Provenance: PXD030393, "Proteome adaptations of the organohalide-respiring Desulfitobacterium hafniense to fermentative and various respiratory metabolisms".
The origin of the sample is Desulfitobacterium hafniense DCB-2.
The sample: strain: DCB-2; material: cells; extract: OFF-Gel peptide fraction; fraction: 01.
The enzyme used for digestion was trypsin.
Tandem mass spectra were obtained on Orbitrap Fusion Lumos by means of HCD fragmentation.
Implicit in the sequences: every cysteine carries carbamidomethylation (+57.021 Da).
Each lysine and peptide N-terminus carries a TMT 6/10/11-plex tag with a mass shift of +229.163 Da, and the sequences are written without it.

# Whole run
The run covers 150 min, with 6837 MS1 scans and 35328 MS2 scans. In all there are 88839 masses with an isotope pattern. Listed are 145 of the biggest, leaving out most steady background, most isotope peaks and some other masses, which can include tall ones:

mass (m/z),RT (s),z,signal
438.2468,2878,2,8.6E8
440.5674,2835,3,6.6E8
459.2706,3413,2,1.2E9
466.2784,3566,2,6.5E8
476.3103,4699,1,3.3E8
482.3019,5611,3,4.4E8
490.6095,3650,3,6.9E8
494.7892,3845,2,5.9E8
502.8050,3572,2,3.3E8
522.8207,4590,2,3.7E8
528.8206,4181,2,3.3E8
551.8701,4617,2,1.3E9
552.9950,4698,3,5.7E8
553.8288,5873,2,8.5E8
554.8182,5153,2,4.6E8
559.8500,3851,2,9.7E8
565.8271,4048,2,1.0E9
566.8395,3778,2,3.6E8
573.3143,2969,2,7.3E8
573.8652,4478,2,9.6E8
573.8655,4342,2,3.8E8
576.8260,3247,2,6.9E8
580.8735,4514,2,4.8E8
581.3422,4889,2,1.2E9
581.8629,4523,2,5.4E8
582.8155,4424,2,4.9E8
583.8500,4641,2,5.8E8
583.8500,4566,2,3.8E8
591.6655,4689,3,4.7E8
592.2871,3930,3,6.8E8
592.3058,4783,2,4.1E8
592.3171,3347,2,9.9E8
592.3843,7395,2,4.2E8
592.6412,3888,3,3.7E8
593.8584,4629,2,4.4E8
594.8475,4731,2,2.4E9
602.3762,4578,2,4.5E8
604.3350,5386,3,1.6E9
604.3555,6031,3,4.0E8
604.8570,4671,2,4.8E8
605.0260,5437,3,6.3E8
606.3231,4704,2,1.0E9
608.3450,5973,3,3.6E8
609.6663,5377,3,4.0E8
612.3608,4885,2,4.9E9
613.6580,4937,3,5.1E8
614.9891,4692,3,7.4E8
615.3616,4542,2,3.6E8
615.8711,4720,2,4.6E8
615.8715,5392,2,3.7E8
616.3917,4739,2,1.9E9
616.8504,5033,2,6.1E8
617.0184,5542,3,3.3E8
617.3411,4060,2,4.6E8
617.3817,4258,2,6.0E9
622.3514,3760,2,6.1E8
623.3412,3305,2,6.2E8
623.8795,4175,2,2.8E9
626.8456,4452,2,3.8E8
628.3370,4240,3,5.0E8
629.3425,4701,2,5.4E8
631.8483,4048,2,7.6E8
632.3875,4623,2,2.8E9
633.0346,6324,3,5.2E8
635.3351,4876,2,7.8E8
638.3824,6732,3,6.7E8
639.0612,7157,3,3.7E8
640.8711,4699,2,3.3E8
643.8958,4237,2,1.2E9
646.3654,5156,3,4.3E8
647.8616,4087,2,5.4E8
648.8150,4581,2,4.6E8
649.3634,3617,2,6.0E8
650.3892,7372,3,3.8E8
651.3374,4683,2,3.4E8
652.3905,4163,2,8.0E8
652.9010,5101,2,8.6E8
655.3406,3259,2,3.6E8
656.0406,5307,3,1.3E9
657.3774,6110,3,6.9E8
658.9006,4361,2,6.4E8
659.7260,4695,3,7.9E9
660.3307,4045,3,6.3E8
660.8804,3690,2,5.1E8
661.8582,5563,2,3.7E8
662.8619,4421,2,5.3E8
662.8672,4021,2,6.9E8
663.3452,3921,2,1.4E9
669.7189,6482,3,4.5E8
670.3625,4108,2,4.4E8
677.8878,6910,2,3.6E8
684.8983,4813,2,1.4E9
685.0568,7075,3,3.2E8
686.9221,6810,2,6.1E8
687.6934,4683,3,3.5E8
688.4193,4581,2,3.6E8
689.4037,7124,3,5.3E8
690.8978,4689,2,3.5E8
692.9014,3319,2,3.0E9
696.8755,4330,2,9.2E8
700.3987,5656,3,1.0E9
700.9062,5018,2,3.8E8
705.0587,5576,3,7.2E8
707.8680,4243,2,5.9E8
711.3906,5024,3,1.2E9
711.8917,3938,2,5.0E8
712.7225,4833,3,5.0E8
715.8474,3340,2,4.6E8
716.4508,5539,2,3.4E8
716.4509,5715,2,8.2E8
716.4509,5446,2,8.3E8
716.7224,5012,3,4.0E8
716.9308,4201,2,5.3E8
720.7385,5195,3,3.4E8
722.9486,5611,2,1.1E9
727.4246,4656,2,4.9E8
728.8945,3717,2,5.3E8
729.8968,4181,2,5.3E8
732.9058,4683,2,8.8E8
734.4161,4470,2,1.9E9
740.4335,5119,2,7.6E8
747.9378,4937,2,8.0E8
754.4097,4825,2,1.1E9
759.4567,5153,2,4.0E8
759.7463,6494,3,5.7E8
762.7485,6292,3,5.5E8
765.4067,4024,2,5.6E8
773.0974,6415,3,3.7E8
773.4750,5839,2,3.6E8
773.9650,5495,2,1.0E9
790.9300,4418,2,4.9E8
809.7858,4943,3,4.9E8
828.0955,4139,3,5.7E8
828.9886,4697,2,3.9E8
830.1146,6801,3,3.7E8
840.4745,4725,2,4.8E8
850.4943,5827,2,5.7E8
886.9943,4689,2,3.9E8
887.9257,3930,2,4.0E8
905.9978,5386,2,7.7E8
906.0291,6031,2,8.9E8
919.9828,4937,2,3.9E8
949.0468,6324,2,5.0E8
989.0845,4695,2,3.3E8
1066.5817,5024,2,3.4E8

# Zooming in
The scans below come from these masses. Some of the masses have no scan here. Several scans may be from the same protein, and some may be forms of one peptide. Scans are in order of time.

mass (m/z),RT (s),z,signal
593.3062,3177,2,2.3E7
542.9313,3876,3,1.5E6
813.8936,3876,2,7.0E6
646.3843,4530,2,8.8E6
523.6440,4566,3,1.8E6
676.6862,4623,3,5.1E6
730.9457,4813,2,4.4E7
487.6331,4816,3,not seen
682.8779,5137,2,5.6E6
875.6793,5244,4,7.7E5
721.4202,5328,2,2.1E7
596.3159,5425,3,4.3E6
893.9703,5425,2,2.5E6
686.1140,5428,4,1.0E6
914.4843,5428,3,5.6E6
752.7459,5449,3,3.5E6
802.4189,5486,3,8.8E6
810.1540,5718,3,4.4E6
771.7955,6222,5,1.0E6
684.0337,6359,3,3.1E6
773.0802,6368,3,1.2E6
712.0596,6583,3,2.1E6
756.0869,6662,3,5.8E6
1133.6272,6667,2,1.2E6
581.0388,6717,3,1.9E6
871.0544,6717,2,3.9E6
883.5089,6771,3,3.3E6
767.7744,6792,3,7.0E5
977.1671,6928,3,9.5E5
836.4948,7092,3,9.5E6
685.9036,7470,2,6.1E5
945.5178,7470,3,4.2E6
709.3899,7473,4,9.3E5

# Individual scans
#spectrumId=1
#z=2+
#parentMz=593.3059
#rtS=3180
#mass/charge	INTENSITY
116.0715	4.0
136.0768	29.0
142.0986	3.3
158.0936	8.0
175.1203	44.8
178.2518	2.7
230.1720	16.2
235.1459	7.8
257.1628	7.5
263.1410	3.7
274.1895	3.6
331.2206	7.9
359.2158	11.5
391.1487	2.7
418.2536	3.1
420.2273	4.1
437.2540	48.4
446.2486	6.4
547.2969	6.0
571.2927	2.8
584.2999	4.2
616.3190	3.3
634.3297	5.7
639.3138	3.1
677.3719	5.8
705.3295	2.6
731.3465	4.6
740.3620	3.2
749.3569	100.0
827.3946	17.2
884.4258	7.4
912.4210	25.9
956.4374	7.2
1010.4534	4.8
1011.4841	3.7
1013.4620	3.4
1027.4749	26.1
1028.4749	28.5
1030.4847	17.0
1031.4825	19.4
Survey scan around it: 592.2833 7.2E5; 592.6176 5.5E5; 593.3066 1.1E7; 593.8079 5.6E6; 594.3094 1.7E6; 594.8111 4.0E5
Labelled peaks: 175.12 [y1] | 274.19 [y2] | 437.25 [y3] | 639.31 [y5] | 740.36 [y6] | 827.39 [y7] | 359.22 [b1] | 446.25 [b2] | 547.30 [b3] | 634.33 [b4] | 749.36 [b5] | 912.42 [b6] | 1011.48 [b7] | 158.09 [y1-NH3] | 257.16 [y2-NH3] | 420.23 [y3-NH3] | 616.32 [b4-H2O] | 731.35 [b5-H2O] | 331.22 [a1] | 418.25 [a2] | 884.43 [a6] | 584.30 [precursor-H2O^2] | 235.15 [internal YV-CO] | 263.14 [internal YV] | 391.15 [internal STSD] | 136.08 [imm(Y)] | 230.17 [intact tag]
Call: ESTSDYVR
Conf.: 99%

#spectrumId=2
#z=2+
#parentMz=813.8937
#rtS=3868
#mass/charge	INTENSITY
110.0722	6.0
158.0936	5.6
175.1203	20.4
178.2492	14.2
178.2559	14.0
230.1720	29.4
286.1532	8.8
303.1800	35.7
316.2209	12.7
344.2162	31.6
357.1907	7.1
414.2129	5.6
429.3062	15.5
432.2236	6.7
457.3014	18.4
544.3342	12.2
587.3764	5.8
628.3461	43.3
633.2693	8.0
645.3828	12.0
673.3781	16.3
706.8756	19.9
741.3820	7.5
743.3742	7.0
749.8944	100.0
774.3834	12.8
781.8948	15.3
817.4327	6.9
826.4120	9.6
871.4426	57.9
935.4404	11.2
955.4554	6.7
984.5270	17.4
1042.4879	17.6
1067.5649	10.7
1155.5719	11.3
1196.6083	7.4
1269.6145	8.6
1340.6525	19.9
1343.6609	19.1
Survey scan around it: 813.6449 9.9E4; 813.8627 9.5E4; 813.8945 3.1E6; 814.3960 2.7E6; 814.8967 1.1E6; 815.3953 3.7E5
Labelled peaks: 175.12 [y1] | 303.18 [y2] | 432.22 [y3] | 344.22 [b1] | 457.30 [b2] | 544.33 [b3] | 673.38 [b4] | 935.44 [b6] | 158.09 [y1-NH3] | 286.15 [y2-NH3] | 414.21 [y3-H2O] | 628.35 [y5-CH4SO] | 743.37 [y6-CH4SO] | 871.44 [b6-CH4SO] | 984.53 [b7-CH4SO] | 316.22 [a1] | 429.31 [a2] | 645.38 [a4] | 781.89 [precursor-CH4SO^2] | 230.17 [intact tag]
Call: NLSEM(ox)DLM(ox)EQR
Conf.: 99%

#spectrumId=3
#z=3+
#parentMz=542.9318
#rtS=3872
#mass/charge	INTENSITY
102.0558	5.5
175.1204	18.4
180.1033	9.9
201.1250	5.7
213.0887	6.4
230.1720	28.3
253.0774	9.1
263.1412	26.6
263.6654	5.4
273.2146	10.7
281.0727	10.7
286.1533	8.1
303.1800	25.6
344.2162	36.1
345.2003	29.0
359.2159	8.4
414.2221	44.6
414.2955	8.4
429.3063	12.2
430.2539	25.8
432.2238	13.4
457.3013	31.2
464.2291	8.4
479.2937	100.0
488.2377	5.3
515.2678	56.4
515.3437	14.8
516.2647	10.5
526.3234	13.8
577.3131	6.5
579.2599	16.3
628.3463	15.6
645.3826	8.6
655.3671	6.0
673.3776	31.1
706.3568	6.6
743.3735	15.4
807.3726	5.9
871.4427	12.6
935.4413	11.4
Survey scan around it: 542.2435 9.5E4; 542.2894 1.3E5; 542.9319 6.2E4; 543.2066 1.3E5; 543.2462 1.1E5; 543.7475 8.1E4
The same neutral mass as scan 2, in a different charge state and at about the same time. Shared peaks include scan 2's b1, b2, b4, b6, y1, y2 and y3.
Labelled peaks: 175.12 [y1] | 303.18 [y2] | 432.22 [y3] | 579.26 [y4] | 807.37 [y6] | 344.22 [b1] | 457.30 [b2] | 673.38 [b4] | 935.44 [b6] | 286.15 [y2-NH3] | 628.35 [y5-CH4SO] | 743.37 [y6-CH4SO] | 526.32 [b3-H2O] | 655.37 [b4-H2O] | 871.44 [b6-CH4SO] | 429.31 [a2] | 645.38 [a4] | 102.06 [imm(E)] | 230.17 [intact tag]
Call: NLSEM(ox)DLM(ox)EQR
Conf.: 99%

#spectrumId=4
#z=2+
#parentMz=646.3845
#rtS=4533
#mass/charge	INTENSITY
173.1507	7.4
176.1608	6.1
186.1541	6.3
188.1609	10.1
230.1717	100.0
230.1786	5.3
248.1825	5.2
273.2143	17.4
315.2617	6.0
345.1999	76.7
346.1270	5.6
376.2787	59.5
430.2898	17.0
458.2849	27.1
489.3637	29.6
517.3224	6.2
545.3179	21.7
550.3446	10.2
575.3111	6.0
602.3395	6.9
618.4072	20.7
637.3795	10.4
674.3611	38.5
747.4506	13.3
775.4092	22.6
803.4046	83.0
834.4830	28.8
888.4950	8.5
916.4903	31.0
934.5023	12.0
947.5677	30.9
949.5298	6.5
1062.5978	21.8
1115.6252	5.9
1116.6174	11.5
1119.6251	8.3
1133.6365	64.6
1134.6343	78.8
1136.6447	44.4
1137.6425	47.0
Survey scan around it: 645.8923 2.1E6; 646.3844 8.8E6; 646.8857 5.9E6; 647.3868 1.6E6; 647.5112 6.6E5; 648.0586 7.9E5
Labelled peaks: 376.28 [y1] | 489.36 [y2] | 618.41 [y3] | 747.45 [y4] | 834.48 [y5] | 947.57 [y6] | 345.20 [b1] | 458.28 [b2] | 545.32 [b3] | 674.36 [b4] | 803.40 [b5] | 916.49 [b6] | 430.29 [a2] | 517.32 [a3] | 775.41 [a5] | 888.50 [a6] | 637.38 [precursor-H2O^2] | 346.13 [internal SEE] | 230.17 [intact tag]
Call: DLSEEIK
Conf.: 99%

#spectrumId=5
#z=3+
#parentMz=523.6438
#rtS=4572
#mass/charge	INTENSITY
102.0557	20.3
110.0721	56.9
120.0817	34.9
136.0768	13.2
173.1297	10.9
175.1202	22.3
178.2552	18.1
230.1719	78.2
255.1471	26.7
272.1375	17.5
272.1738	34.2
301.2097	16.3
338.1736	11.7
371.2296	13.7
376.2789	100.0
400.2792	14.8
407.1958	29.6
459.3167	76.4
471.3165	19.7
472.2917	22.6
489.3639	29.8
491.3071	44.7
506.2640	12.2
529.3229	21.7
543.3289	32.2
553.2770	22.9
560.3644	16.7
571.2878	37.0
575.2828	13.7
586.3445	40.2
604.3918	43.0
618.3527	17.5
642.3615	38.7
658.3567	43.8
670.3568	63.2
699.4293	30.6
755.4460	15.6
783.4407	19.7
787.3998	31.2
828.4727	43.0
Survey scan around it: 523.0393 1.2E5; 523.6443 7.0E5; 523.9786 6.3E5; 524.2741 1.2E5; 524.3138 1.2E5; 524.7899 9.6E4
Labelled peaks: 376.28 [y1] | 491.31 [y2] | 604.39 [y3] | 371.23 [y4^2] | 301.21 [b1] | 400.28 [b2] | 529.32 [b3] | 586.34 [b4] | 699.43 [b5] | 828.47 [b6] | 102.06 [imm(E)] | 110.07 [imm(H)] | 230.17 [intact tag]
Call: AVEGLEHLDK
Conf.: 99%

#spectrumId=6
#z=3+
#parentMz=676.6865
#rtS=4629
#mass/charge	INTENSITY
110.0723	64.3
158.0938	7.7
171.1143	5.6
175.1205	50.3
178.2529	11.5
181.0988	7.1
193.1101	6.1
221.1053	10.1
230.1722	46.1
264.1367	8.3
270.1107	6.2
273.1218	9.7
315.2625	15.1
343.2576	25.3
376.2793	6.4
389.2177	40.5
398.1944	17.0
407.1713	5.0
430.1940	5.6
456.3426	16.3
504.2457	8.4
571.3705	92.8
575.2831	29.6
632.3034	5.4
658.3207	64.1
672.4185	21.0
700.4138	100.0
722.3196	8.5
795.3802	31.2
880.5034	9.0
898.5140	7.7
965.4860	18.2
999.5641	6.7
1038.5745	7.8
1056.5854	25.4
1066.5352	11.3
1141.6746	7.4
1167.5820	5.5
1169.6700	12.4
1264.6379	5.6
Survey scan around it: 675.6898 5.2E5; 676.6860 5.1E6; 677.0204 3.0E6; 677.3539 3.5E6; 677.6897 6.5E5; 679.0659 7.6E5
Labelled peaks: 175.12 [y1] | 389.22 [y3] | 504.25 [y4] | 575.28 [y5] | 722.32 [y6] | 430.19 [y7^2] | 343.26 [b1] | 456.34 [b2] | 571.37 [b3] | 700.41 [b4] | 898.51 [b6] | 999.56 [b7] | 1056.59 [b8] | 1169.67 [b9] | 158.09 [y1-NH3] | 273.12 [y2-NH3] | 658.32 [y6-CH4SO] | 795.38 [y7-CH4SO] | 398.19 [y7-CH4SO^2] | 965.49 [y9-CH4SO] | 1066.54 [y10-CH4SO] | 1167.58 [y11-CH4SO] | 1264.64 [y12-CH4SO] | 880.50 [b6-H2O] | 1038.57 [b8-H2O] | 315.26 [a1] | 672.42 [a4] | 1141.67 [a9] | 171.11 [internal GL] | 110.07 [imm(H)] | 230.17 [intact tag]
Call: ILDEPTTGLHM(ox)ADVDR
Conf.: 98%

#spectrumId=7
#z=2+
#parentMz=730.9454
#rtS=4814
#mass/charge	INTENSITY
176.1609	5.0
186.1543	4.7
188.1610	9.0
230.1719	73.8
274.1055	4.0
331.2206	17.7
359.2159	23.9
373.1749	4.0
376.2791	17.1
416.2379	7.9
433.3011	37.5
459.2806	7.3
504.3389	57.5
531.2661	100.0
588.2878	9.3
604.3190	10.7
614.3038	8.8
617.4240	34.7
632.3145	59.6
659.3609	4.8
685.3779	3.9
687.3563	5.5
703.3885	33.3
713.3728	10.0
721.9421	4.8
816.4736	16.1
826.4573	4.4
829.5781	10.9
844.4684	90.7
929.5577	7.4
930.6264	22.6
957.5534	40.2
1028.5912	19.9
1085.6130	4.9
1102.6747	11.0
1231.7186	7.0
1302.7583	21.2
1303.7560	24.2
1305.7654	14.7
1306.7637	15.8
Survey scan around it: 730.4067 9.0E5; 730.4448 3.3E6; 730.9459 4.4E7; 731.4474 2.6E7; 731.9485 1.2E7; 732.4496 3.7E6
Labelled peaks: 376.28 [y1] | 433.30 [y2] | 504.34 [y3] | 617.42 [y4] | 829.58 [y6] | 930.63 [y7] | 1102.67 [y9] | 359.22 [b1] | 416.24 [b2] | 531.27 [b3] | 632.31 [b4] | 844.47 [b6] | 957.55 [b7] | 1028.59 [b8] | 1085.61 [b9] | 614.30 [b4-H2O] | 713.37 [b5-H2O] | 826.46 [b6-H2O] | 331.22 [a1] | 604.32 [a4] | 816.47 [a6] | 929.56 [a7] | 721.94 [precursor-H2O^2] | 274.11 [internal GDT] | 373.17 [internal GDTV] | 230.17 [intact tag]
Call: EGDTVLIAGK
Conf.: 99%

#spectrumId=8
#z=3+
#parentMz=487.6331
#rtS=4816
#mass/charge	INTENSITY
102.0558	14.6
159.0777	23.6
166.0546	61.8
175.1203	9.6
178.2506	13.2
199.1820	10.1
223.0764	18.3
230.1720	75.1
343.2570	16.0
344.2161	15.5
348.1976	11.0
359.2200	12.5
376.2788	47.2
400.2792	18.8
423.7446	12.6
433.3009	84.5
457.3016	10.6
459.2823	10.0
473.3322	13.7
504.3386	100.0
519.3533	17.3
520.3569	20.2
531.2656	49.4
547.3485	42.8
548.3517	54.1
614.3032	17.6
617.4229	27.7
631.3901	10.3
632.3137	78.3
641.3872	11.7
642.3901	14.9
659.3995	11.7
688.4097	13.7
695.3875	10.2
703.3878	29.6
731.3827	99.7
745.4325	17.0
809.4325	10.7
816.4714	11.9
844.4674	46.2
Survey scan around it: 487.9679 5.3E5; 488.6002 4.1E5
The same neutral mass as scan 7, at another charge and at about the same time. Shared peaks include that scan's b3, b4, b6, y1, y2, y3 and y4.
Labelled peaks: 376.28 [y1] | 433.30 [y2] | 504.34 [y3] | 617.42 [y4] | 531.27 [b3] | 632.31 [b4] | 731.38 [b5] | 844.47 [b6] | 457.30 [y7-NH3^2] | 614.30 [b4-H2O] | 703.39 [a5] | 816.47 [a6] | 102.06 [imm(E)] | 230.17 [intact tag]
Call: EGDTVLIAGK
Conf.: 99%

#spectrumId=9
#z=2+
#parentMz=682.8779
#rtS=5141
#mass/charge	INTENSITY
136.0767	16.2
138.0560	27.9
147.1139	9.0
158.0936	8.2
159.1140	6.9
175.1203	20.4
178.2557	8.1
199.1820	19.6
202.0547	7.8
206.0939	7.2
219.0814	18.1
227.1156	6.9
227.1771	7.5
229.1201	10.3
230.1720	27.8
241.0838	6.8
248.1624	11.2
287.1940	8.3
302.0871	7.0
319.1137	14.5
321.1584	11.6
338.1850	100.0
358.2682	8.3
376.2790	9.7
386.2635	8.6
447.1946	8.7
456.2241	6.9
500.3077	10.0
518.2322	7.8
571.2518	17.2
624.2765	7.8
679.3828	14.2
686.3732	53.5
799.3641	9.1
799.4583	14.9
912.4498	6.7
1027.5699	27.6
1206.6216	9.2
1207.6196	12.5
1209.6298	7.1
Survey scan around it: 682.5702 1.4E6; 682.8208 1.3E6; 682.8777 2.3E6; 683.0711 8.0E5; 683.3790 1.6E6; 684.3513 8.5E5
Labelled peaks: 175.12 [y1] | 338.19 [y2] | 679.38 [y5] | 287.19 [b1] | 386.26 [b2] | 500.31 [b3] | 686.37 [b5] | 799.46 [b6] | 1027.57 [b8] | 158.09 [y1-NH3] | 321.16 [y2-NH3] | 358.27 [a2] | 199.18 [internal LL-CO] | 227.18 [internal LL] | 229.12 [internal DL] | 136.08 [imm(Y)] | 230.17 [intact tag]
Call: GVNADLLDYR
Conf.: 99%

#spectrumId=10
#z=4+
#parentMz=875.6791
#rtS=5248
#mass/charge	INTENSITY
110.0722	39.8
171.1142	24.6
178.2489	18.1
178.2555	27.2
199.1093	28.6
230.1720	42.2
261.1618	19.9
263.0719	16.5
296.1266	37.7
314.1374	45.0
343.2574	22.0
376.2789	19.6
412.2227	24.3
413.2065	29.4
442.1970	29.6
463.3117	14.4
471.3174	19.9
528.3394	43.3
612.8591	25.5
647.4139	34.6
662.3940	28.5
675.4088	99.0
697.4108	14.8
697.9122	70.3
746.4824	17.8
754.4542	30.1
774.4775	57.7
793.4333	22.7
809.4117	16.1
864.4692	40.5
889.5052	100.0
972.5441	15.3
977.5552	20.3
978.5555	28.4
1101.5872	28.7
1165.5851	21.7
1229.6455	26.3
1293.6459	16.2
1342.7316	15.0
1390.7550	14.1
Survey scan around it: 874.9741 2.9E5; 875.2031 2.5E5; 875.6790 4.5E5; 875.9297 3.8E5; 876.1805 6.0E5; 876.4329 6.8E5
Labelled peaks: -
Call: unassigned

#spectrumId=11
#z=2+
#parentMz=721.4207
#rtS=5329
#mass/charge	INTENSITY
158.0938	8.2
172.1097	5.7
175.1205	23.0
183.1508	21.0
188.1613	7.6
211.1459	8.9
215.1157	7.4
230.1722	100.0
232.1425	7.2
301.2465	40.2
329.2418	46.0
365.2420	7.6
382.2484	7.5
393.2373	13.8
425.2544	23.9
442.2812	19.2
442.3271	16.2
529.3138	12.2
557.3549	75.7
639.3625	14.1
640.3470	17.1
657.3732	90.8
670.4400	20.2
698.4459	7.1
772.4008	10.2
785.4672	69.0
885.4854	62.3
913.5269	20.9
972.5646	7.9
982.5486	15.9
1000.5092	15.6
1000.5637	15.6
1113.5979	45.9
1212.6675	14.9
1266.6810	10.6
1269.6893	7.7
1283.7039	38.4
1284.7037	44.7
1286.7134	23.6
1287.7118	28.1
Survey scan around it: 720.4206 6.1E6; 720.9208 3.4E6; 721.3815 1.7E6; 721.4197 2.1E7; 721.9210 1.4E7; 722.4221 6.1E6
Labelled peaks: 175.12 [y1] | 232.14 [y2] | 442.28 [y4] | 529.31 [y5] | 657.37 [y6] | 772.40 [y7] | 885.49 [y8] | 1000.51 [y9] | 1113.60 [y10] | 329.24 [b1] | 442.33 [b2] | 557.35 [b3] | 670.44 [b4] | 785.47 [b5] | 913.53 [b6] | 1000.56 [b7] | 158.09 [y1-NH3] | 215.12 [y2-NH3] | 425.25 [y4-NH3] | 639.36 [y6-H2O] | 640.35 [y6-NH3] | 982.55 [b7-H2O] | 301.25 [a1] | 972.56 [a7] | 183.15 [internal PI-CO] | 211.15 [internal PI] | 230.17 [intact tag]
Call: VIDIDQSPIGR
Conf.: 99%

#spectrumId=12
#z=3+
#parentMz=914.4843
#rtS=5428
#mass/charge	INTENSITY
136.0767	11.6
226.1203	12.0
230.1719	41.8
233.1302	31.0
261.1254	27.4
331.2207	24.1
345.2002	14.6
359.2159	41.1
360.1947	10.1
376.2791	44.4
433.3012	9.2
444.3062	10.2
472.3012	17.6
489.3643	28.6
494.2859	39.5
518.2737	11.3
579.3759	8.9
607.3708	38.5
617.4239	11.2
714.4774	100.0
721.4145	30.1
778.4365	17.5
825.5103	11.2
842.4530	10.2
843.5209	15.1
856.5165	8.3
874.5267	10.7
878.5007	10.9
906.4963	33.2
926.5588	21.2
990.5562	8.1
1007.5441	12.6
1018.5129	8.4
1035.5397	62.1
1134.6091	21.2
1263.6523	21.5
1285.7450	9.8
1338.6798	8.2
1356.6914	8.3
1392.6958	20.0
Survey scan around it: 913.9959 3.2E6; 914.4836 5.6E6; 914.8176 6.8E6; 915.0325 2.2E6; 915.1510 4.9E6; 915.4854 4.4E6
Labelled peaks: 376.28 [y1] | 489.36 [y2] | 617.42 [y3] | 714.48 [y4] | 843.52 [y5] | 990.56 [y6] | 331.22 [b1] | 494.29 [b2] | 607.37 [b3] | 721.41 [b4] | 778.44 [b5] | 906.50 [b6] | 1035.54 [b7] | 1134.61 [b8] | 1263.65 [b9] | 1392.70 [b10] | 825.51 [y5-H2O] | 926.56 [y6-CH4SO] | 1285.75 [y9-CH4SO] | 1018.51 [b7-NH3] | 579.38 [a3] | 878.50 [a6] | 1007.54 [a7] | 226.12 [internal PQ] | 233.13 [internal PY-CO] | 261.13 [internal PY] | 360.19 [internal PYV] | 136.08 [imm(Y)] | 230.17 [intact tag]
Call: TYINGQEVEEPYVM(ox)EPQIK
Conf.: 99%

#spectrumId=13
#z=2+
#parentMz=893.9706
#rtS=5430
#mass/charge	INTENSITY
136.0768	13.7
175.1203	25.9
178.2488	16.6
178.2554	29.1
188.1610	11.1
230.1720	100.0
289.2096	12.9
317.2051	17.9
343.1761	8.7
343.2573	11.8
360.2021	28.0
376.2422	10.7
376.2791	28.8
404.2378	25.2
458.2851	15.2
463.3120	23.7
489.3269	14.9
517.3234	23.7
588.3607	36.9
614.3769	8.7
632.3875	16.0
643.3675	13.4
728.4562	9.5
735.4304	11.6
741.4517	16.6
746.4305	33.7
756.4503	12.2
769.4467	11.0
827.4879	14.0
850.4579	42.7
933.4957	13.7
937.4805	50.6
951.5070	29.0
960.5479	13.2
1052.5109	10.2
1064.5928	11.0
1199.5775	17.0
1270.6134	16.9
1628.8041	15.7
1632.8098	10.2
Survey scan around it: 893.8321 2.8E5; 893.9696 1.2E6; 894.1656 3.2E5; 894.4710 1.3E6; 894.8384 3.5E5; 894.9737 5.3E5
Labelled peaks: 175.12 [y1] | 360.20 [y3] | 937.48 [y8] | 1052.51 [y9] | 1199.58 [y10] | 1270.61 [y11] | 317.21 [b1] | 404.24 [b2] | 517.32 [b3] | 588.36 [b4] | 735.43 [b5] | 850.46 [b6] | 951.51 [b7] | 1064.59 [b8] | 343.18 [y3-NH3] | 933.50 [b7-H2O] | 289.21 [a1] | 376.24 [a2] | 489.33 [a3] | 136.08 [imm(Y)] | 230.17 [intact tag]
Call: SSLAFDTIYAEGQR
Conf.: 99%
Probable second peptide in the scan: LDQGLAPVCVEK, 2+, precursor 894.02. Ions: 376.28 [y1] | 458.29 [b2] | 643.37 [b4] | 756.45 [b5] | 827.49 [b6] | 960.55 [y6]

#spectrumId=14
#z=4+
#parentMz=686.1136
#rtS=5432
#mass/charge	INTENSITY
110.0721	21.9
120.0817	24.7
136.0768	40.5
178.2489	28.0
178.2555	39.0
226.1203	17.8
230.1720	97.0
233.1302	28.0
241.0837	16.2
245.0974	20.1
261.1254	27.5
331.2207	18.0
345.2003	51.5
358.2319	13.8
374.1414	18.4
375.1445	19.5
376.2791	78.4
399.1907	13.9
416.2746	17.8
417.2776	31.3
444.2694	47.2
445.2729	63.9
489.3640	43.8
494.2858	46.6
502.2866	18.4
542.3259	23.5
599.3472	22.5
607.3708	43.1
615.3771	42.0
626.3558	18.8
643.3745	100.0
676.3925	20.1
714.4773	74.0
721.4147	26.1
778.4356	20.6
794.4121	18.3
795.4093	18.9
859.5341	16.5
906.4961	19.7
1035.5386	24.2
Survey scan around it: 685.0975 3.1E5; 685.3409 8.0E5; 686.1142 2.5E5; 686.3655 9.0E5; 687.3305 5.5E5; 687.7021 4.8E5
The same neutral mass as scan 12, in a different charge state and at about the same time. The peaks in common include scan 12's b3, b4, b5, b6, b7, y1, y2 and y4.
Labelled peaks: 376.28 [y1] | 489.36 [y2] | 714.48 [y4] | 331.22 [b1] | 494.29 [b2] | 607.37 [b3] | 721.41 [b4] | 778.44 [b5] | 906.50 [b6] | 1035.54 [b7] | 795.41 [y11-H2O^2] | 374.14 [internal M(ox)EP] | 136.08 [imm(Y)] | 230.17 [intact tag]
Call: TYINGQEVEEPYVM(ox)EPQIK
Conf.: 99%

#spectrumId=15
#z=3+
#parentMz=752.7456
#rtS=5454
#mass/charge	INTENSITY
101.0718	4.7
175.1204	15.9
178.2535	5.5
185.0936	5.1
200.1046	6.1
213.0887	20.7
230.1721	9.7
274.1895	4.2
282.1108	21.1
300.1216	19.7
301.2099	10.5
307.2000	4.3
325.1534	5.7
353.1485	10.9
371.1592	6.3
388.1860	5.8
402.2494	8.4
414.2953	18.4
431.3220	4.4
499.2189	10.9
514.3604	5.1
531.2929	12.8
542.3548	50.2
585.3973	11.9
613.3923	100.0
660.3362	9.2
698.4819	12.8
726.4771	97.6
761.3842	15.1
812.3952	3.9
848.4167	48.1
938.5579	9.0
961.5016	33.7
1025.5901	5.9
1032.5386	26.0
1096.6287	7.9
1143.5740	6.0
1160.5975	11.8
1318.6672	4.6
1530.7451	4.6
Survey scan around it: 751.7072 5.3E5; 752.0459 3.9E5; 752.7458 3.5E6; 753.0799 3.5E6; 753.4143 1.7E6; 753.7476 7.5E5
Labelled peaks: 175.12 [y1] | 274.19 [y2] | 402.25 [y3] | 531.29 [y4] | 660.34 [y5] | 761.38 [y6] | 848.42 [y7] | 961.50 [y8] | 1032.54 [y9] | 1160.60 [y10] | 1318.67 [y12] | 1530.75 [y14] | 301.21 [b1] | 414.30 [b2] | 542.35 [b3] | 613.39 [b4] | 726.48 [b5] | 938.56 [b7] | 1025.59 [b8] | 1096.63 [b9] | 1143.57 [y10-NH3] | 514.36 [a3] | 585.40 [a4] | 698.48 [a5] | 185.09 [internal PD-CO] | 200.10 [internal QA] | 213.09 [internal PD] | 282.11 [internal PDS-H2O] | 300.12 [internal PDS] | 371.16 [internal PDSA] | 499.22 [internal PDSAQ] | 101.07 [imm(Q)] | 230.17 [intact tag]
Call: ALQALPDSAQALSTEEQVR
Conf.: 99%

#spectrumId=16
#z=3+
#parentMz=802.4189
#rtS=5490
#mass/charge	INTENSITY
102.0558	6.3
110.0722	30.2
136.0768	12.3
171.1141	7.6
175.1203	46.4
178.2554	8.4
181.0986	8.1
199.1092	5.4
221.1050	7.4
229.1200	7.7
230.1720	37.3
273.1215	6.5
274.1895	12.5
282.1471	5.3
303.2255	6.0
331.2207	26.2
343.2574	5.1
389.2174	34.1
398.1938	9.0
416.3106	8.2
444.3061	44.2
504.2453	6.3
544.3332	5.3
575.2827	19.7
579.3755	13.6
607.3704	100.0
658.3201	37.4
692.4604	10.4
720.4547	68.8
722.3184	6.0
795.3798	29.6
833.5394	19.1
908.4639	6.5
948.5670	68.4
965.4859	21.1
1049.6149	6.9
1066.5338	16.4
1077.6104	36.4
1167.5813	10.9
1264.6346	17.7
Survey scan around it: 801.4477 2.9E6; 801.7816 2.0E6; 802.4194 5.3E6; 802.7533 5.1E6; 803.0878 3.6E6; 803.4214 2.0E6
Against scan 6, this peptide measures about 377.20 Da heavier. The peaks in common include that scan's y1, y3, y4, y5 and y6. Moved by the same mass: scan 6's b1 to 720.45 (b4 here), b2 to 833.54 (b5 here), b3 to 948.57 (b6 here), b4 to 1077.61 (b7 here).
Labelled peaks: 175.12 [y1] | 389.22 [y3] | 504.25 [y4] | 575.28 [y5] | 722.32 [y6] | 331.22 [b1] | 444.31 [b2] | 607.37 [b3] | 720.45 [b4] | 833.54 [b5] | 948.57 [b6] | 1077.61 [b7] | 273.12 [y2-NH3] | 658.32 [y6-CH4SO] | 795.38 [y7-CH4SO] | 908.46 [y8-CH4SO] | 965.49 [y9-CH4SO] | 1066.53 [y10-CH4SO] | 1167.58 [y11-CH4SO] | 1264.63 [y12-CH4SO] | 303.23 [a1] | 416.31 [a2] | 579.38 [a3] | 692.46 [a4] | 1049.61 [a7] | 171.11 [internal GL] | 181.10 [internal PT-H2O] | 199.11 [internal PT] | 229.12 [internal LD] | 102.06 [imm(E)] | 110.07 [imm(H)] | 136.08 [imm(Y)] | 230.17 [intact tag]
Call: TIYILDEPTTGLHM(ox)ADVDR
Conf.: 99%

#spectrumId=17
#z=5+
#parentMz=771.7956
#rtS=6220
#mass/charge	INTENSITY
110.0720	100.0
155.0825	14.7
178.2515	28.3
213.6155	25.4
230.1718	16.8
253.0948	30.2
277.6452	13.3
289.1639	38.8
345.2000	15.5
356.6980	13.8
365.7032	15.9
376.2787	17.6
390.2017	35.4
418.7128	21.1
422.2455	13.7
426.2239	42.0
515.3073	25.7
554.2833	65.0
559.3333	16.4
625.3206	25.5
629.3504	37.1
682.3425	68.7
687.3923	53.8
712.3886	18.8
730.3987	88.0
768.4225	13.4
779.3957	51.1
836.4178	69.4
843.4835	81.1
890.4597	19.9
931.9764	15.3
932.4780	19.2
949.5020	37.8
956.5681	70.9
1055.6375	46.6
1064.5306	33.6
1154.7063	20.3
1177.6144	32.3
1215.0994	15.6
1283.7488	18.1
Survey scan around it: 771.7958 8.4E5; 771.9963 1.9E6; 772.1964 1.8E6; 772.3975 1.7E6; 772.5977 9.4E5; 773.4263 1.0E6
Labelled peaks: 289.16 [y3] | 426.22 [y4] | 213.62 [y4^2] | 554.28 [y6] | 277.65 [y6^2] | 625.32 [y7] | 682.34 [y8] | 779.40 [y9] | 390.20 [y9^2] | 836.42 [y10] | 418.71 [y10^2] | 949.50 [y11] | 1064.53 [y12] | 1177.61 [y13] | 345.20 [b1] | 515.31 [b3] | 629.35 [b4] | 730.40 [b5] | 843.48 [b6] | 956.57 [b7] | 1055.64 [b8] | 1154.71 [b9] | 1283.75 [b10] | 768.42 [b12^2] | 890.46 [b14^2] | 932.48 [y11-NH3] | 712.39 [b5-H2O] | 931.98 [b15-H2O^2] | 155.08 [internal GP] | 253.09 [internal HD] | 110.07 [imm(H)] | 230.17 [intact tag]
Call: DLGNTLLVVEHDEDTM(ox)LTADHIIDIGPGAGAHGGR
Conf.: 99%

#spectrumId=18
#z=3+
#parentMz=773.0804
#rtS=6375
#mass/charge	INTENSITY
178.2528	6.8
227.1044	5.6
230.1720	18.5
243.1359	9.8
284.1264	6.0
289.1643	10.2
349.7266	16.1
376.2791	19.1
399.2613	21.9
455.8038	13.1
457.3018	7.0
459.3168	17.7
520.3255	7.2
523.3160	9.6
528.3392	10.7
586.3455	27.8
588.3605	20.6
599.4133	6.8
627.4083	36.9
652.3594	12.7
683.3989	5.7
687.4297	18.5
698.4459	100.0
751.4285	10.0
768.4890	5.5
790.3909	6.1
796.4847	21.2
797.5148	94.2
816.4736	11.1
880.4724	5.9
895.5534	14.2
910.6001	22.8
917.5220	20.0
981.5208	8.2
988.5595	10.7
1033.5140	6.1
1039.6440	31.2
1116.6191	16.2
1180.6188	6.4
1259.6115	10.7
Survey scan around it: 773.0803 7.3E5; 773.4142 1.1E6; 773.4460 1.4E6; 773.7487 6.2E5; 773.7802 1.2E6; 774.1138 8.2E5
Labelled peaks: 289.16 [y2] | 457.30 [b2] | 586.35 [b3] | 683.40 [b4] | 796.48 [b5] | 895.55 [b6] | 790.39 [y7-CH4SO] | 1033.51 [y10-CH4SO] | 1259.61 [y12-CH4SO] | 768.49 [a5] | 230.17 [intact tag]
Call: NLEPLVVPEGSVFVM(ox)GDNR
Conf.: 90%

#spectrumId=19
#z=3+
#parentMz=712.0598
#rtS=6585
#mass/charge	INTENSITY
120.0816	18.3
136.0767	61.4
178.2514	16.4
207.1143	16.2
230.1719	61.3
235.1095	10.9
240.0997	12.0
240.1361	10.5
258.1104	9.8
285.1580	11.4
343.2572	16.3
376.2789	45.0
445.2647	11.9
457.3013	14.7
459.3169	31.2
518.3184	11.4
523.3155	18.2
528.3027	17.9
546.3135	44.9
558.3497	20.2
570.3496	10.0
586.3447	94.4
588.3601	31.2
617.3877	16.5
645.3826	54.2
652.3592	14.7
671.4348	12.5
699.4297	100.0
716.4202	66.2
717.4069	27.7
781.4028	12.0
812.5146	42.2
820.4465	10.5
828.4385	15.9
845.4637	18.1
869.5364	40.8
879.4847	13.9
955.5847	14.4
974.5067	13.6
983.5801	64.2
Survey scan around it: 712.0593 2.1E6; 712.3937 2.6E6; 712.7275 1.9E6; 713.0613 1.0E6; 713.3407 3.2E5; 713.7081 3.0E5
Labelled peaks: 376.28 [y1] | 523.32 [y2] | 652.36 [y3] | 781.40 [y4] | 343.26 [b1] | 457.30 [b2] | 586.34 [b3] | 699.43 [b4] | 812.51 [b5] | 869.54 [b6] | 983.58 [b7] | 459.32 [y2-CH4SO] | 588.36 [y3-CH4SO] | 717.41 [y4-CH4SO] | 845.46 [y5-CH4SO] | 974.51 [y6-CH4SO] | 558.35 [a3] | 671.43 [a4] | 955.58 [a7] | 240.10 [internal EQ-H2O] | 258.11 [internal EQ] | 285.16 [internal LGN] | 230.17 [intact tag]
Call: INELLGNLEQEEM(ox)K
Conf.: 99%

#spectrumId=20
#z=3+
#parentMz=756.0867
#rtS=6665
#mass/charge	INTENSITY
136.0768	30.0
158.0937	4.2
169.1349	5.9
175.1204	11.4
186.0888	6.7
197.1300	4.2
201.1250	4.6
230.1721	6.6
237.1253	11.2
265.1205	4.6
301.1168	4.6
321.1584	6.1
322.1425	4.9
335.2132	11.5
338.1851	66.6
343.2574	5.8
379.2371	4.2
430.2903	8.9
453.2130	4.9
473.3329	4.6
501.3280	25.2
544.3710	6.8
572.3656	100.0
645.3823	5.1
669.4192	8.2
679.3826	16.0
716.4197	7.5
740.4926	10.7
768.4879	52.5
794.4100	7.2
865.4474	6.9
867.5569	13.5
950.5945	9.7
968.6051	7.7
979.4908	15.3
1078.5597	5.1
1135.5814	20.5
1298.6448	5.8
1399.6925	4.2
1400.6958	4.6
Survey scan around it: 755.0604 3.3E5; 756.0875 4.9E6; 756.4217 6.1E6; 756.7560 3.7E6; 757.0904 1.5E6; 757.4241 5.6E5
Compared with scan 9, the neutral mass is about 901.50 Da heavier. Shared peaks include that scan's y1, y2 and y5.
Labelled peaks: 175.12 [y1] | 338.19 [y2] | 453.21 [y3] | 679.38 [y5] | 794.41 [y6] | 865.45 [y7] | 979.49 [y8] | 1078.56 [y9] | 1135.58 [y10] | 1298.64 [y11] | 1399.69 [y12] | 343.26 [b1] | 430.29 [b2] | 501.33 [b3] | 572.37 [b4] | 669.42 [b5] | 768.49 [b6] | 867.56 [b7] | 968.61 [b8] | 158.09 [y1-NH3] | 321.16 [y2-NH3] | 950.59 [b8-H2O] | 473.33 [a3] | 544.37 [a4] | 740.49 [a6] | 169.13 [internal PV-CO] | 186.09 [internal NA] | 197.13 [internal PV] | 201.13 [internal VT] | 237.13 [internal TY-CO] | 265.12 [internal TY] | 301.12 [internal NAD] | 322.14 [internal TYG] | 136.08 [imm(Y)] | 230.17 [intact tag] | 1400.70 [y12 M+1]
Call: LSAAPVVTYGVNADLLDYR
Conf.: 99%

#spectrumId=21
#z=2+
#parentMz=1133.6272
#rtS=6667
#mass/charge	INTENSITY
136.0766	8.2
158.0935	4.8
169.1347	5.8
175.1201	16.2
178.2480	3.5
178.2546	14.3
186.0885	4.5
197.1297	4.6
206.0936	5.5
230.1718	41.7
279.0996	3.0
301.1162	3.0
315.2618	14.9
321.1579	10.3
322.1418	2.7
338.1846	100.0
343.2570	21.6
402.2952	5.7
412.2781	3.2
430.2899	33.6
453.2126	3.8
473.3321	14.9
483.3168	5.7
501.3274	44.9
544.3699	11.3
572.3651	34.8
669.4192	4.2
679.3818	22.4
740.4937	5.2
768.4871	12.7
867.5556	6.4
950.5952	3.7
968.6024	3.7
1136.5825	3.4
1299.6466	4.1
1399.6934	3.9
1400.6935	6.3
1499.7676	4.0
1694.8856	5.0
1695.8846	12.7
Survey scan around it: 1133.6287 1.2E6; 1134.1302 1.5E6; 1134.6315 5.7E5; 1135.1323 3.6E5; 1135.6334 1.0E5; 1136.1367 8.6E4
The same neutral mass as scan 20, in a different charge state and at about the same time. Recurring here: that scan's b6, b7, b8, y1, y2, y3, y5 and y12.
Labelled peaks: 175.12 [y1] | 338.18 [y2] | 453.21 [y3] | 679.38 [y5] | 1399.69 [y12] | 1694.89 [y15] | 343.26 [b1] | 430.29 [b2] | 501.33 [b3] | 572.37 [b4] | 669.42 [b5] | 768.49 [b6] | 867.56 [b7] | 968.60 [b8] | 158.09 [y1-NH3] | 321.16 [y2-NH3] | 412.28 [b2-H2O] | 483.32 [b3-H2O] | 950.60 [b8-H2O] | 315.26 [a1] | 402.30 [a2] | 473.33 [a3] | 544.37 [a4] | 740.49 [a6] | 169.13 [internal PV-CO] | 186.09 [internal NA] | 197.13 [internal PV] | 279.10 [internal DY] | 301.12 [internal NAD] | 322.14 [internal TYG] | 136.08 [imm(Y)] | 230.17 [intact tag] | 1400.69 [y12 M+1]
Call: LSAAPVVTYGVNADLLDYR
Conf.: 99%

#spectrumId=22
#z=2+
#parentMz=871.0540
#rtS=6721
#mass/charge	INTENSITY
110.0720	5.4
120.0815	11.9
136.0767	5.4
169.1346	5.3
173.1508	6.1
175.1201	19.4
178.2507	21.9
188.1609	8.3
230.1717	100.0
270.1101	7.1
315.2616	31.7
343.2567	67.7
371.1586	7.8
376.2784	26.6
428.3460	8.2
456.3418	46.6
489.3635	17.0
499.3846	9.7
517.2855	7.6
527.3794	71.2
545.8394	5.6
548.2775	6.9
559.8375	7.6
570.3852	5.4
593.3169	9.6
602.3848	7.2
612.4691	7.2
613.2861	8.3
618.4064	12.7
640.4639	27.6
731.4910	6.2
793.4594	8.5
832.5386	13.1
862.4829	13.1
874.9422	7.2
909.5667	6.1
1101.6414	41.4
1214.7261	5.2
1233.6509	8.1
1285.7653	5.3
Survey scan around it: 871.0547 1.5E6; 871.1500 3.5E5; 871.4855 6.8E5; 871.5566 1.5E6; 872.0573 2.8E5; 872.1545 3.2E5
Labelled peaks: 376.28 [y1] | 489.36 [y2] | 618.41 [y3] | 731.49 [y4] | 832.54 [y5] | 1101.64 [y8] | 1214.73 [y9] | 1285.77 [y10] | 343.26 [b1] | 456.34 [b2] | 527.38 [b3] | 640.46 [b4] | 909.57 [b7] | 315.26 [a1] | 428.35 [a2] | 499.38 [a3] | 612.47 [a4] | 270.11 [internal PGD] | 371.16 [internal PGDT] | 613.29 [internal PGDTIE] | 230.17 [intact tag]
Call: LIALPGDTIEIK
Conf.: 99%

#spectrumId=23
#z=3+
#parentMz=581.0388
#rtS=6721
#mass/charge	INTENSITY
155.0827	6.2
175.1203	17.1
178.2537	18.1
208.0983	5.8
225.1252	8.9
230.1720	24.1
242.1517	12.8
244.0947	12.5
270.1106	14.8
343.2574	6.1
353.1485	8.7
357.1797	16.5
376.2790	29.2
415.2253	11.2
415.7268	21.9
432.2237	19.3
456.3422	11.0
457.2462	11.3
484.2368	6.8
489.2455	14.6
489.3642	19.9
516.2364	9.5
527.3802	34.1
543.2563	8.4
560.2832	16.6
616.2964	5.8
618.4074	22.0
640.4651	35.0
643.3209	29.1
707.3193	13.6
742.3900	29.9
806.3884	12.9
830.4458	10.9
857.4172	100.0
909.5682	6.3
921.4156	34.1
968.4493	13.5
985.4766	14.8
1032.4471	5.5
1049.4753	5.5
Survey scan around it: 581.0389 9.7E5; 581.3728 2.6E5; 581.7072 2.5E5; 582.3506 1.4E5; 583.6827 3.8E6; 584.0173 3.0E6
The same neutral mass as scan 22, at another charge and at about the same time. Shared peaks include that scan's b1, b2, b3, b4, b7, y1, y2 and y3.
Labelled peaks: 376.28 [y1] | 489.36 [y2] | 618.41 [y3] | 343.26 [b1] | 456.34 [b2] | 527.38 [b3] | 640.47 [b4] | 909.57 [b7] | 270.11 [internal PGD] | 230.17 [intact tag]
Call: LIALPGDTIEIK
Conf.: 99%

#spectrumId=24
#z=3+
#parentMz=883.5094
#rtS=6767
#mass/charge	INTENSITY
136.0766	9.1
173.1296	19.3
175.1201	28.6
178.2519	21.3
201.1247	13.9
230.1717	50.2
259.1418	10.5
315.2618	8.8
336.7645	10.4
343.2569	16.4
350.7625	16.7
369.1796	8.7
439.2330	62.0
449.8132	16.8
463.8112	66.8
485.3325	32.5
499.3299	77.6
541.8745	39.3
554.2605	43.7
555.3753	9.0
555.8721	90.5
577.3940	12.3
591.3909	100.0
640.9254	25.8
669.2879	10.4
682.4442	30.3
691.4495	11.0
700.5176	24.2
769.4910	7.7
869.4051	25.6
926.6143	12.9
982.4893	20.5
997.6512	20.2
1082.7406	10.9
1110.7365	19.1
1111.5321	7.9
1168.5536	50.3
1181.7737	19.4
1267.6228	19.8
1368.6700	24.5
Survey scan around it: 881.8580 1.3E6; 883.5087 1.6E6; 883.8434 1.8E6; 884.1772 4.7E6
Labelled peaks: 175.12 [y1] | 439.23 [y3] | 554.26 [y4] | 669.29 [y5] | 869.41 [y7] | 982.49 [y8] | 1111.53 [y9] | 1168.55 [y10] | 1267.62 [y11] | 1368.67 [y12] | 343.26 [b1] | 700.52 [b2] | 350.76 [b2^2] | 926.61 [b4] | 463.81 [b4^2] | 997.65 [b5] | 499.33 [b5^2] | 1110.74 [b6] | 555.87 [b6^2] | 1181.77 [b7] | 591.39 [b7^2] | 640.93 [b8^2] | 691.45 [b9^2] | 769.49 [b11^2] | 259.14 [y2-NH3] | 682.44 [b9-H2O^2] | 315.26 [a1] | 1082.74 [a6] | 173.13 [internal VT-CO] | 201.12 [internal VT] | 136.08 [imm(Y)] | 230.17 [intact tag]
Call: LKPEALAVTVGELSIDDYTR
Conf.: 99%

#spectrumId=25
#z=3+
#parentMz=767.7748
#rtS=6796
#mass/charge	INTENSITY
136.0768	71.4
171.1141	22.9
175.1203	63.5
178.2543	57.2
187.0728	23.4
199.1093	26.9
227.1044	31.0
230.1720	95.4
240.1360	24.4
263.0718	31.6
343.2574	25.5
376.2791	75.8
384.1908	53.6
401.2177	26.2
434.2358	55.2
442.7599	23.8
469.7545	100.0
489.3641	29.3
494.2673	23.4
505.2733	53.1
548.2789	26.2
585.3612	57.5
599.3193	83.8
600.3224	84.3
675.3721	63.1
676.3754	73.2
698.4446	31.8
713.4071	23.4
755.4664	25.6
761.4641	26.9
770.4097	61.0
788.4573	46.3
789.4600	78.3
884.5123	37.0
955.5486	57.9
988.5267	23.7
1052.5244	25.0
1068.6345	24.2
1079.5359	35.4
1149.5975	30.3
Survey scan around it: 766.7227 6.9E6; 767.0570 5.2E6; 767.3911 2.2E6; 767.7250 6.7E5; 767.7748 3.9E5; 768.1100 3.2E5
Labelled peaks: 376.28 [y1] | 489.36 [y2] | 585.36 [b4] | 698.44 [b5] | 755.47 [b6] | 884.51 [b7] | 955.55 [b8] | 1068.63 [b9] | 230.17 [intact tag]
Call: NGALLGEALVLCNEELK
Conf.: 99%

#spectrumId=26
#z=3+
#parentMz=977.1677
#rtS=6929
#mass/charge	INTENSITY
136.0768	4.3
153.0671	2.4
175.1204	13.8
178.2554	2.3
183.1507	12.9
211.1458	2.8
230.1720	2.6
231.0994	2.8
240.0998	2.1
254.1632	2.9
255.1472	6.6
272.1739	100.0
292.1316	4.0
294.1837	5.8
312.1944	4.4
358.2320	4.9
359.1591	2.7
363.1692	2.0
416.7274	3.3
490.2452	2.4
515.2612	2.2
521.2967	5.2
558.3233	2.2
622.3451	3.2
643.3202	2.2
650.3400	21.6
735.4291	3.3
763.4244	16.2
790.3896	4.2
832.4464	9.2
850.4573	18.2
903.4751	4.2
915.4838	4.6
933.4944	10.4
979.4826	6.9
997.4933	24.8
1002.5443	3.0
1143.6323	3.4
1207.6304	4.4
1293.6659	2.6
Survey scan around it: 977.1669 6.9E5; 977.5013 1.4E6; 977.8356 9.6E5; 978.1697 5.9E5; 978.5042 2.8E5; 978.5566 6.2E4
Labelled peaks: 175.12 [y1] | 272.17 [y2] | 515.26 [y5] | 643.32 [y6] | 790.39 [y7] | 903.48 [y8] | 1002.54 [y9] | 1293.67 [y11] | 358.23 [b1] | 521.30 [b2] | 650.34 [b3] | 763.42 [b4] | 850.46 [b5] | 997.49 [b6] | 1207.63 [b8] | 254.16 [y2-H2O] | 255.15 [y2-NH3] | 832.45 [b5-H2O] | 933.49 [b6-CH4SO] | 979.48 [b6-H2O] | 1143.63 [b8-CH4SO] | 622.35 [a3] | 735.43 [a4] | 183.15 [internal PI-CO] | 211.15 [internal PI] | 231.10 [internal TE] | 292.13 [internal YQ] | 294.18 [internal PIT-H2O] | 312.19 [internal PIT] | 359.16 [internal TEQ] | 363.17 [internal QAY] | 136.08 [imm(Y)] | 230.17 [intact tag]
Call: QYEISM(ox)PITEQAYQVLFQGADPR
Conf.: 99%

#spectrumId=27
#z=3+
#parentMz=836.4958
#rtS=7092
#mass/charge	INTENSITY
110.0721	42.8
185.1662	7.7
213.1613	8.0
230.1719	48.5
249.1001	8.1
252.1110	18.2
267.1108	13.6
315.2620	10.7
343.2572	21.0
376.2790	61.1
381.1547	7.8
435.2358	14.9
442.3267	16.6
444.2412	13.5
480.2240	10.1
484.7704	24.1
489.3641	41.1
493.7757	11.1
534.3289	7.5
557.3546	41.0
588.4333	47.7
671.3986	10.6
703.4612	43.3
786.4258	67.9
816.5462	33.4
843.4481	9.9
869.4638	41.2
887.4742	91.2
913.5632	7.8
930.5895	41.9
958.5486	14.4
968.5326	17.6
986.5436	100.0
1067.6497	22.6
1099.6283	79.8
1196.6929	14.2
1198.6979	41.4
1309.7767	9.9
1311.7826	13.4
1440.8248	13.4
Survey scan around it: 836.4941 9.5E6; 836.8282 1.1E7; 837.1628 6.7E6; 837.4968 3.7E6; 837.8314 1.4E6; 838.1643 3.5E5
Labelled peaks: 376.28 [y1] | 489.36 [y2] | 588.43 [y3] | 703.46 [y4] | 816.55 [y5] | 930.59 [y6] | 1067.65 [y7] | 534.33 [y7^2] | 1196.69 [y8] | 1309.78 [y9] | 343.26 [b1] | 442.33 [b2] | 557.35 [b3] | 671.40 [b5] | 786.43 [b6] | 887.47 [b7] | 986.54 [b8] | 1099.63 [b9] | 1198.70 [b10] | 1311.78 [b11] | 1440.82 [b12] | 913.56 [y6-NH3] | 869.46 [b7-H2O] | 968.53 [b8-H2O] | 315.26 [a1] | 958.55 [a8] | 185.17 [internal VL-CO] | 213.16 [internal VL] | 249.10 [internal EH-H2O] | 252.11 [internal HN] | 267.11 [internal EH] | 381.15 [internal EHN] | 480.22 [internal HNLD] | 110.07 [imm(H)] | 230.17 [intact tag]
Call: LVDGGDTVLVIEHNLDVIK
Conf.: 99%

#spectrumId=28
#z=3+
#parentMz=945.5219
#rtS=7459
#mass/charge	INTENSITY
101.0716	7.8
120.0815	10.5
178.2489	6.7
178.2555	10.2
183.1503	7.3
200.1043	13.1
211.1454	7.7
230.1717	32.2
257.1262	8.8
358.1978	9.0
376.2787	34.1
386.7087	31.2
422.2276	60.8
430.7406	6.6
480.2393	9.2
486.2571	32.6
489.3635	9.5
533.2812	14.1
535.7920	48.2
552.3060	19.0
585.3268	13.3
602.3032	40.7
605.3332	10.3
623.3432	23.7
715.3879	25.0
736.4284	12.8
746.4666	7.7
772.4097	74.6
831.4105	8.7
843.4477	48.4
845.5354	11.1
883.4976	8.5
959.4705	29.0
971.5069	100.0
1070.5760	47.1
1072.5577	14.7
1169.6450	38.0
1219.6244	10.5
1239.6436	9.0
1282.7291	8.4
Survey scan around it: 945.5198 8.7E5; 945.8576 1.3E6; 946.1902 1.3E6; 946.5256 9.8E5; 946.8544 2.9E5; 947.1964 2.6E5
Labelled peaks: 376.28 [y1] | 489.36 [y2] | 746.47 [y4] | 845.54 [y5] | 533.28 [b3] | 831.41 [b6] | 959.47 [b7] | 1072.56 [b8] | 1219.62 [b9] | 101.07 [imm(Q)] | 120.08 [imm(F)] | 230.17 [intact tag]
Call: SESPSNQIFPIFANEVVQELK
Conf.: 90%

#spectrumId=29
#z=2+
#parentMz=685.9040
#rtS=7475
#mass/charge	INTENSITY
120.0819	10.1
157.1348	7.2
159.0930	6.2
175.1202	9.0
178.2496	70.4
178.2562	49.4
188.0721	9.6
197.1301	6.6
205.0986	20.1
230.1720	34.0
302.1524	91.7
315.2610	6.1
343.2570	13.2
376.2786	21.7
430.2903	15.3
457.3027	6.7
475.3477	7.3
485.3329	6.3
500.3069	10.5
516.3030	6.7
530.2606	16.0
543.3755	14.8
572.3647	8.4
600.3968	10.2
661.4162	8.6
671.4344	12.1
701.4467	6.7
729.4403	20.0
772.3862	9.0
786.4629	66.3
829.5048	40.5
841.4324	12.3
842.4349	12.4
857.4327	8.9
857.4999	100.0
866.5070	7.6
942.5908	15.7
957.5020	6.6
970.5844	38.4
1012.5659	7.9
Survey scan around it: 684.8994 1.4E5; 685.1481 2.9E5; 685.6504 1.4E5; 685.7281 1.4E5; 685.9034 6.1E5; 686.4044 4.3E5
Labelled peaks: 205.10 [y1] | 302.15 [y2] | 343.26 [b1] | 430.29 [b2] | 543.38 [b3] | 600.40 [b4] | 729.44 [b5] | 786.46 [b6] | 857.50 [b7] | 970.58 [b8] | 315.26 [a1] | 701.45 [a5] | 829.50 [a7] | 942.59 [a8] | 197.13 [internal VP] | 159.09 [imm(W)] | 230.17 [intact tag]
Call: LSLGEGAIVPW
Conf.: 99%

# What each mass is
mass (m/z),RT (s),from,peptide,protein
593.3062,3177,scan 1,ESTSDYVR,uvrA
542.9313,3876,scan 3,NLSEM(ox)DLM(ox)EQR,gpsA
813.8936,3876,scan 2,NLSEM(ox)DLM(ox)EQR,gpsA
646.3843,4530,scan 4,DLSEEIK,uvrA
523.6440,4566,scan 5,AVEGLEHLDK,uvrA
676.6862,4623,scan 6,ILDEPTTGLHM(ox)ADVDR,uvrA
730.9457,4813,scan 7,EGDTVLIAGK,murE
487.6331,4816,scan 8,EGDTVLIAGK,murE
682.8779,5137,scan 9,GVNADLLDYR,murE
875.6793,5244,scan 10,unlabelled,-
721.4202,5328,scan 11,VIDIDQSPIGR,uvrA
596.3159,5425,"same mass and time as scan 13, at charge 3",SSLAFDTIYAEGQR,uvrA
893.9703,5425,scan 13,SSLAFDTIYAEGQR,uvrA
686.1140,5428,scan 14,TYINGQEVEEPYVM(ox)EPQIK,Signal peptidase I (B8FWD6)
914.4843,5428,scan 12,TYINGQEVEEPYVM(ox)EPQIK,Signal peptidase I (B8FWD6)
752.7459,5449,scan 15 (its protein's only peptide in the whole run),ALQALPDSAQALSTEEQVR,ruvA (rests on one peptide)
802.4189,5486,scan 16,TIYILDEPTTGLHM(ox)ADVDR,uvrA
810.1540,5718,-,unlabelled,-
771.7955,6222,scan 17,DLGNTLLVVEHDEDTM(ox)LTADHIIDIGPGAGAHGGR,uvrA
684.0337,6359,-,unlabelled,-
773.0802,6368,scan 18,NLEPLVVPEGSVFVM(ox)GDNR,Signal peptidase I (B8FWD6)
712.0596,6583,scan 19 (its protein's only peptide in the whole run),INELLGNLEQEEM(ox)K,Metal dependent phosphohydrolase (B8FU78) (rests on one peptide)
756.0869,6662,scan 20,LSAAPVVTYGVNADLLDYR,murE
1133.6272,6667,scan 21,LSAAPVVTYGVNADLLDYR,murE
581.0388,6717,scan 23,LIALPGDTIEIK,Signal peptidase I (B8FWD6)
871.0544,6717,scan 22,LIALPGDTIEIK,Signal peptidase I (B8FWD6)
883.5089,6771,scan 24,LKPEALAVTVGELSIDDYTR,uvrA
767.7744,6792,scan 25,NGALLGEALVLCNEELK,Threonine aldolase (B8FZR7)
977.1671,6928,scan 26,QYEISM(ox)PITEQAYQVLFQGADPR,gpsA
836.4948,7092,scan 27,LVDGGDTVLVIEHNLDVIK,uvrA
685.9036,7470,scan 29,LSLGEGAIVPW,uvrA
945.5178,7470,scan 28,SESPSNQIFPIFANEVVQELK,Threonine aldolase (B8FZR7)
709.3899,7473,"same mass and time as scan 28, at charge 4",SESPSNQIFPIFANEVVQELK,Threonine aldolase (B8FZR7)

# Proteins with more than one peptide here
- Scans 1, 4, 5, 6, 11, 13, 16, 17, 24, 27 and 29: 11 peptides of UvrABC system protein A (uvrA, B8FYX7). These scans cover residues 40-53, 187-193, 299-309, 387-394, 414-433, 536-570, 674-694, 851-869 and 877-895 of its 940 residues.
- Scans 2, 3 and 26: 2 peptides of Glycerol-3-phosphate dehydrogenase [NAD(P)+] (gpsA, Q24VA4). These scans cover residues 33-43 and 292-314 of its 352 residues.
- Scans 7, 8, 9, 20 and 21: 3 peptides of UDP-N-acetylmuramoyl-L-alanyl-D-glutamate--2,6-diaminopimelate ligase (murE, B8FT61). These scans cover residues 255-273 and 454-463 of its 495 residues.
- Scans 12, 14, 18, 22 and 23: 3 peptides of Signal peptidase I (Dhaf_2722, B8FWD6). These scans cover residues 102-113 and 117-154 of its 189 residues.
- Scans 25 and 28: 2 peptides of Threonine aldolase (Dhaf_1081, B8FZR7). These scans cover residues 203-219 and 279-299 of its 344 residues.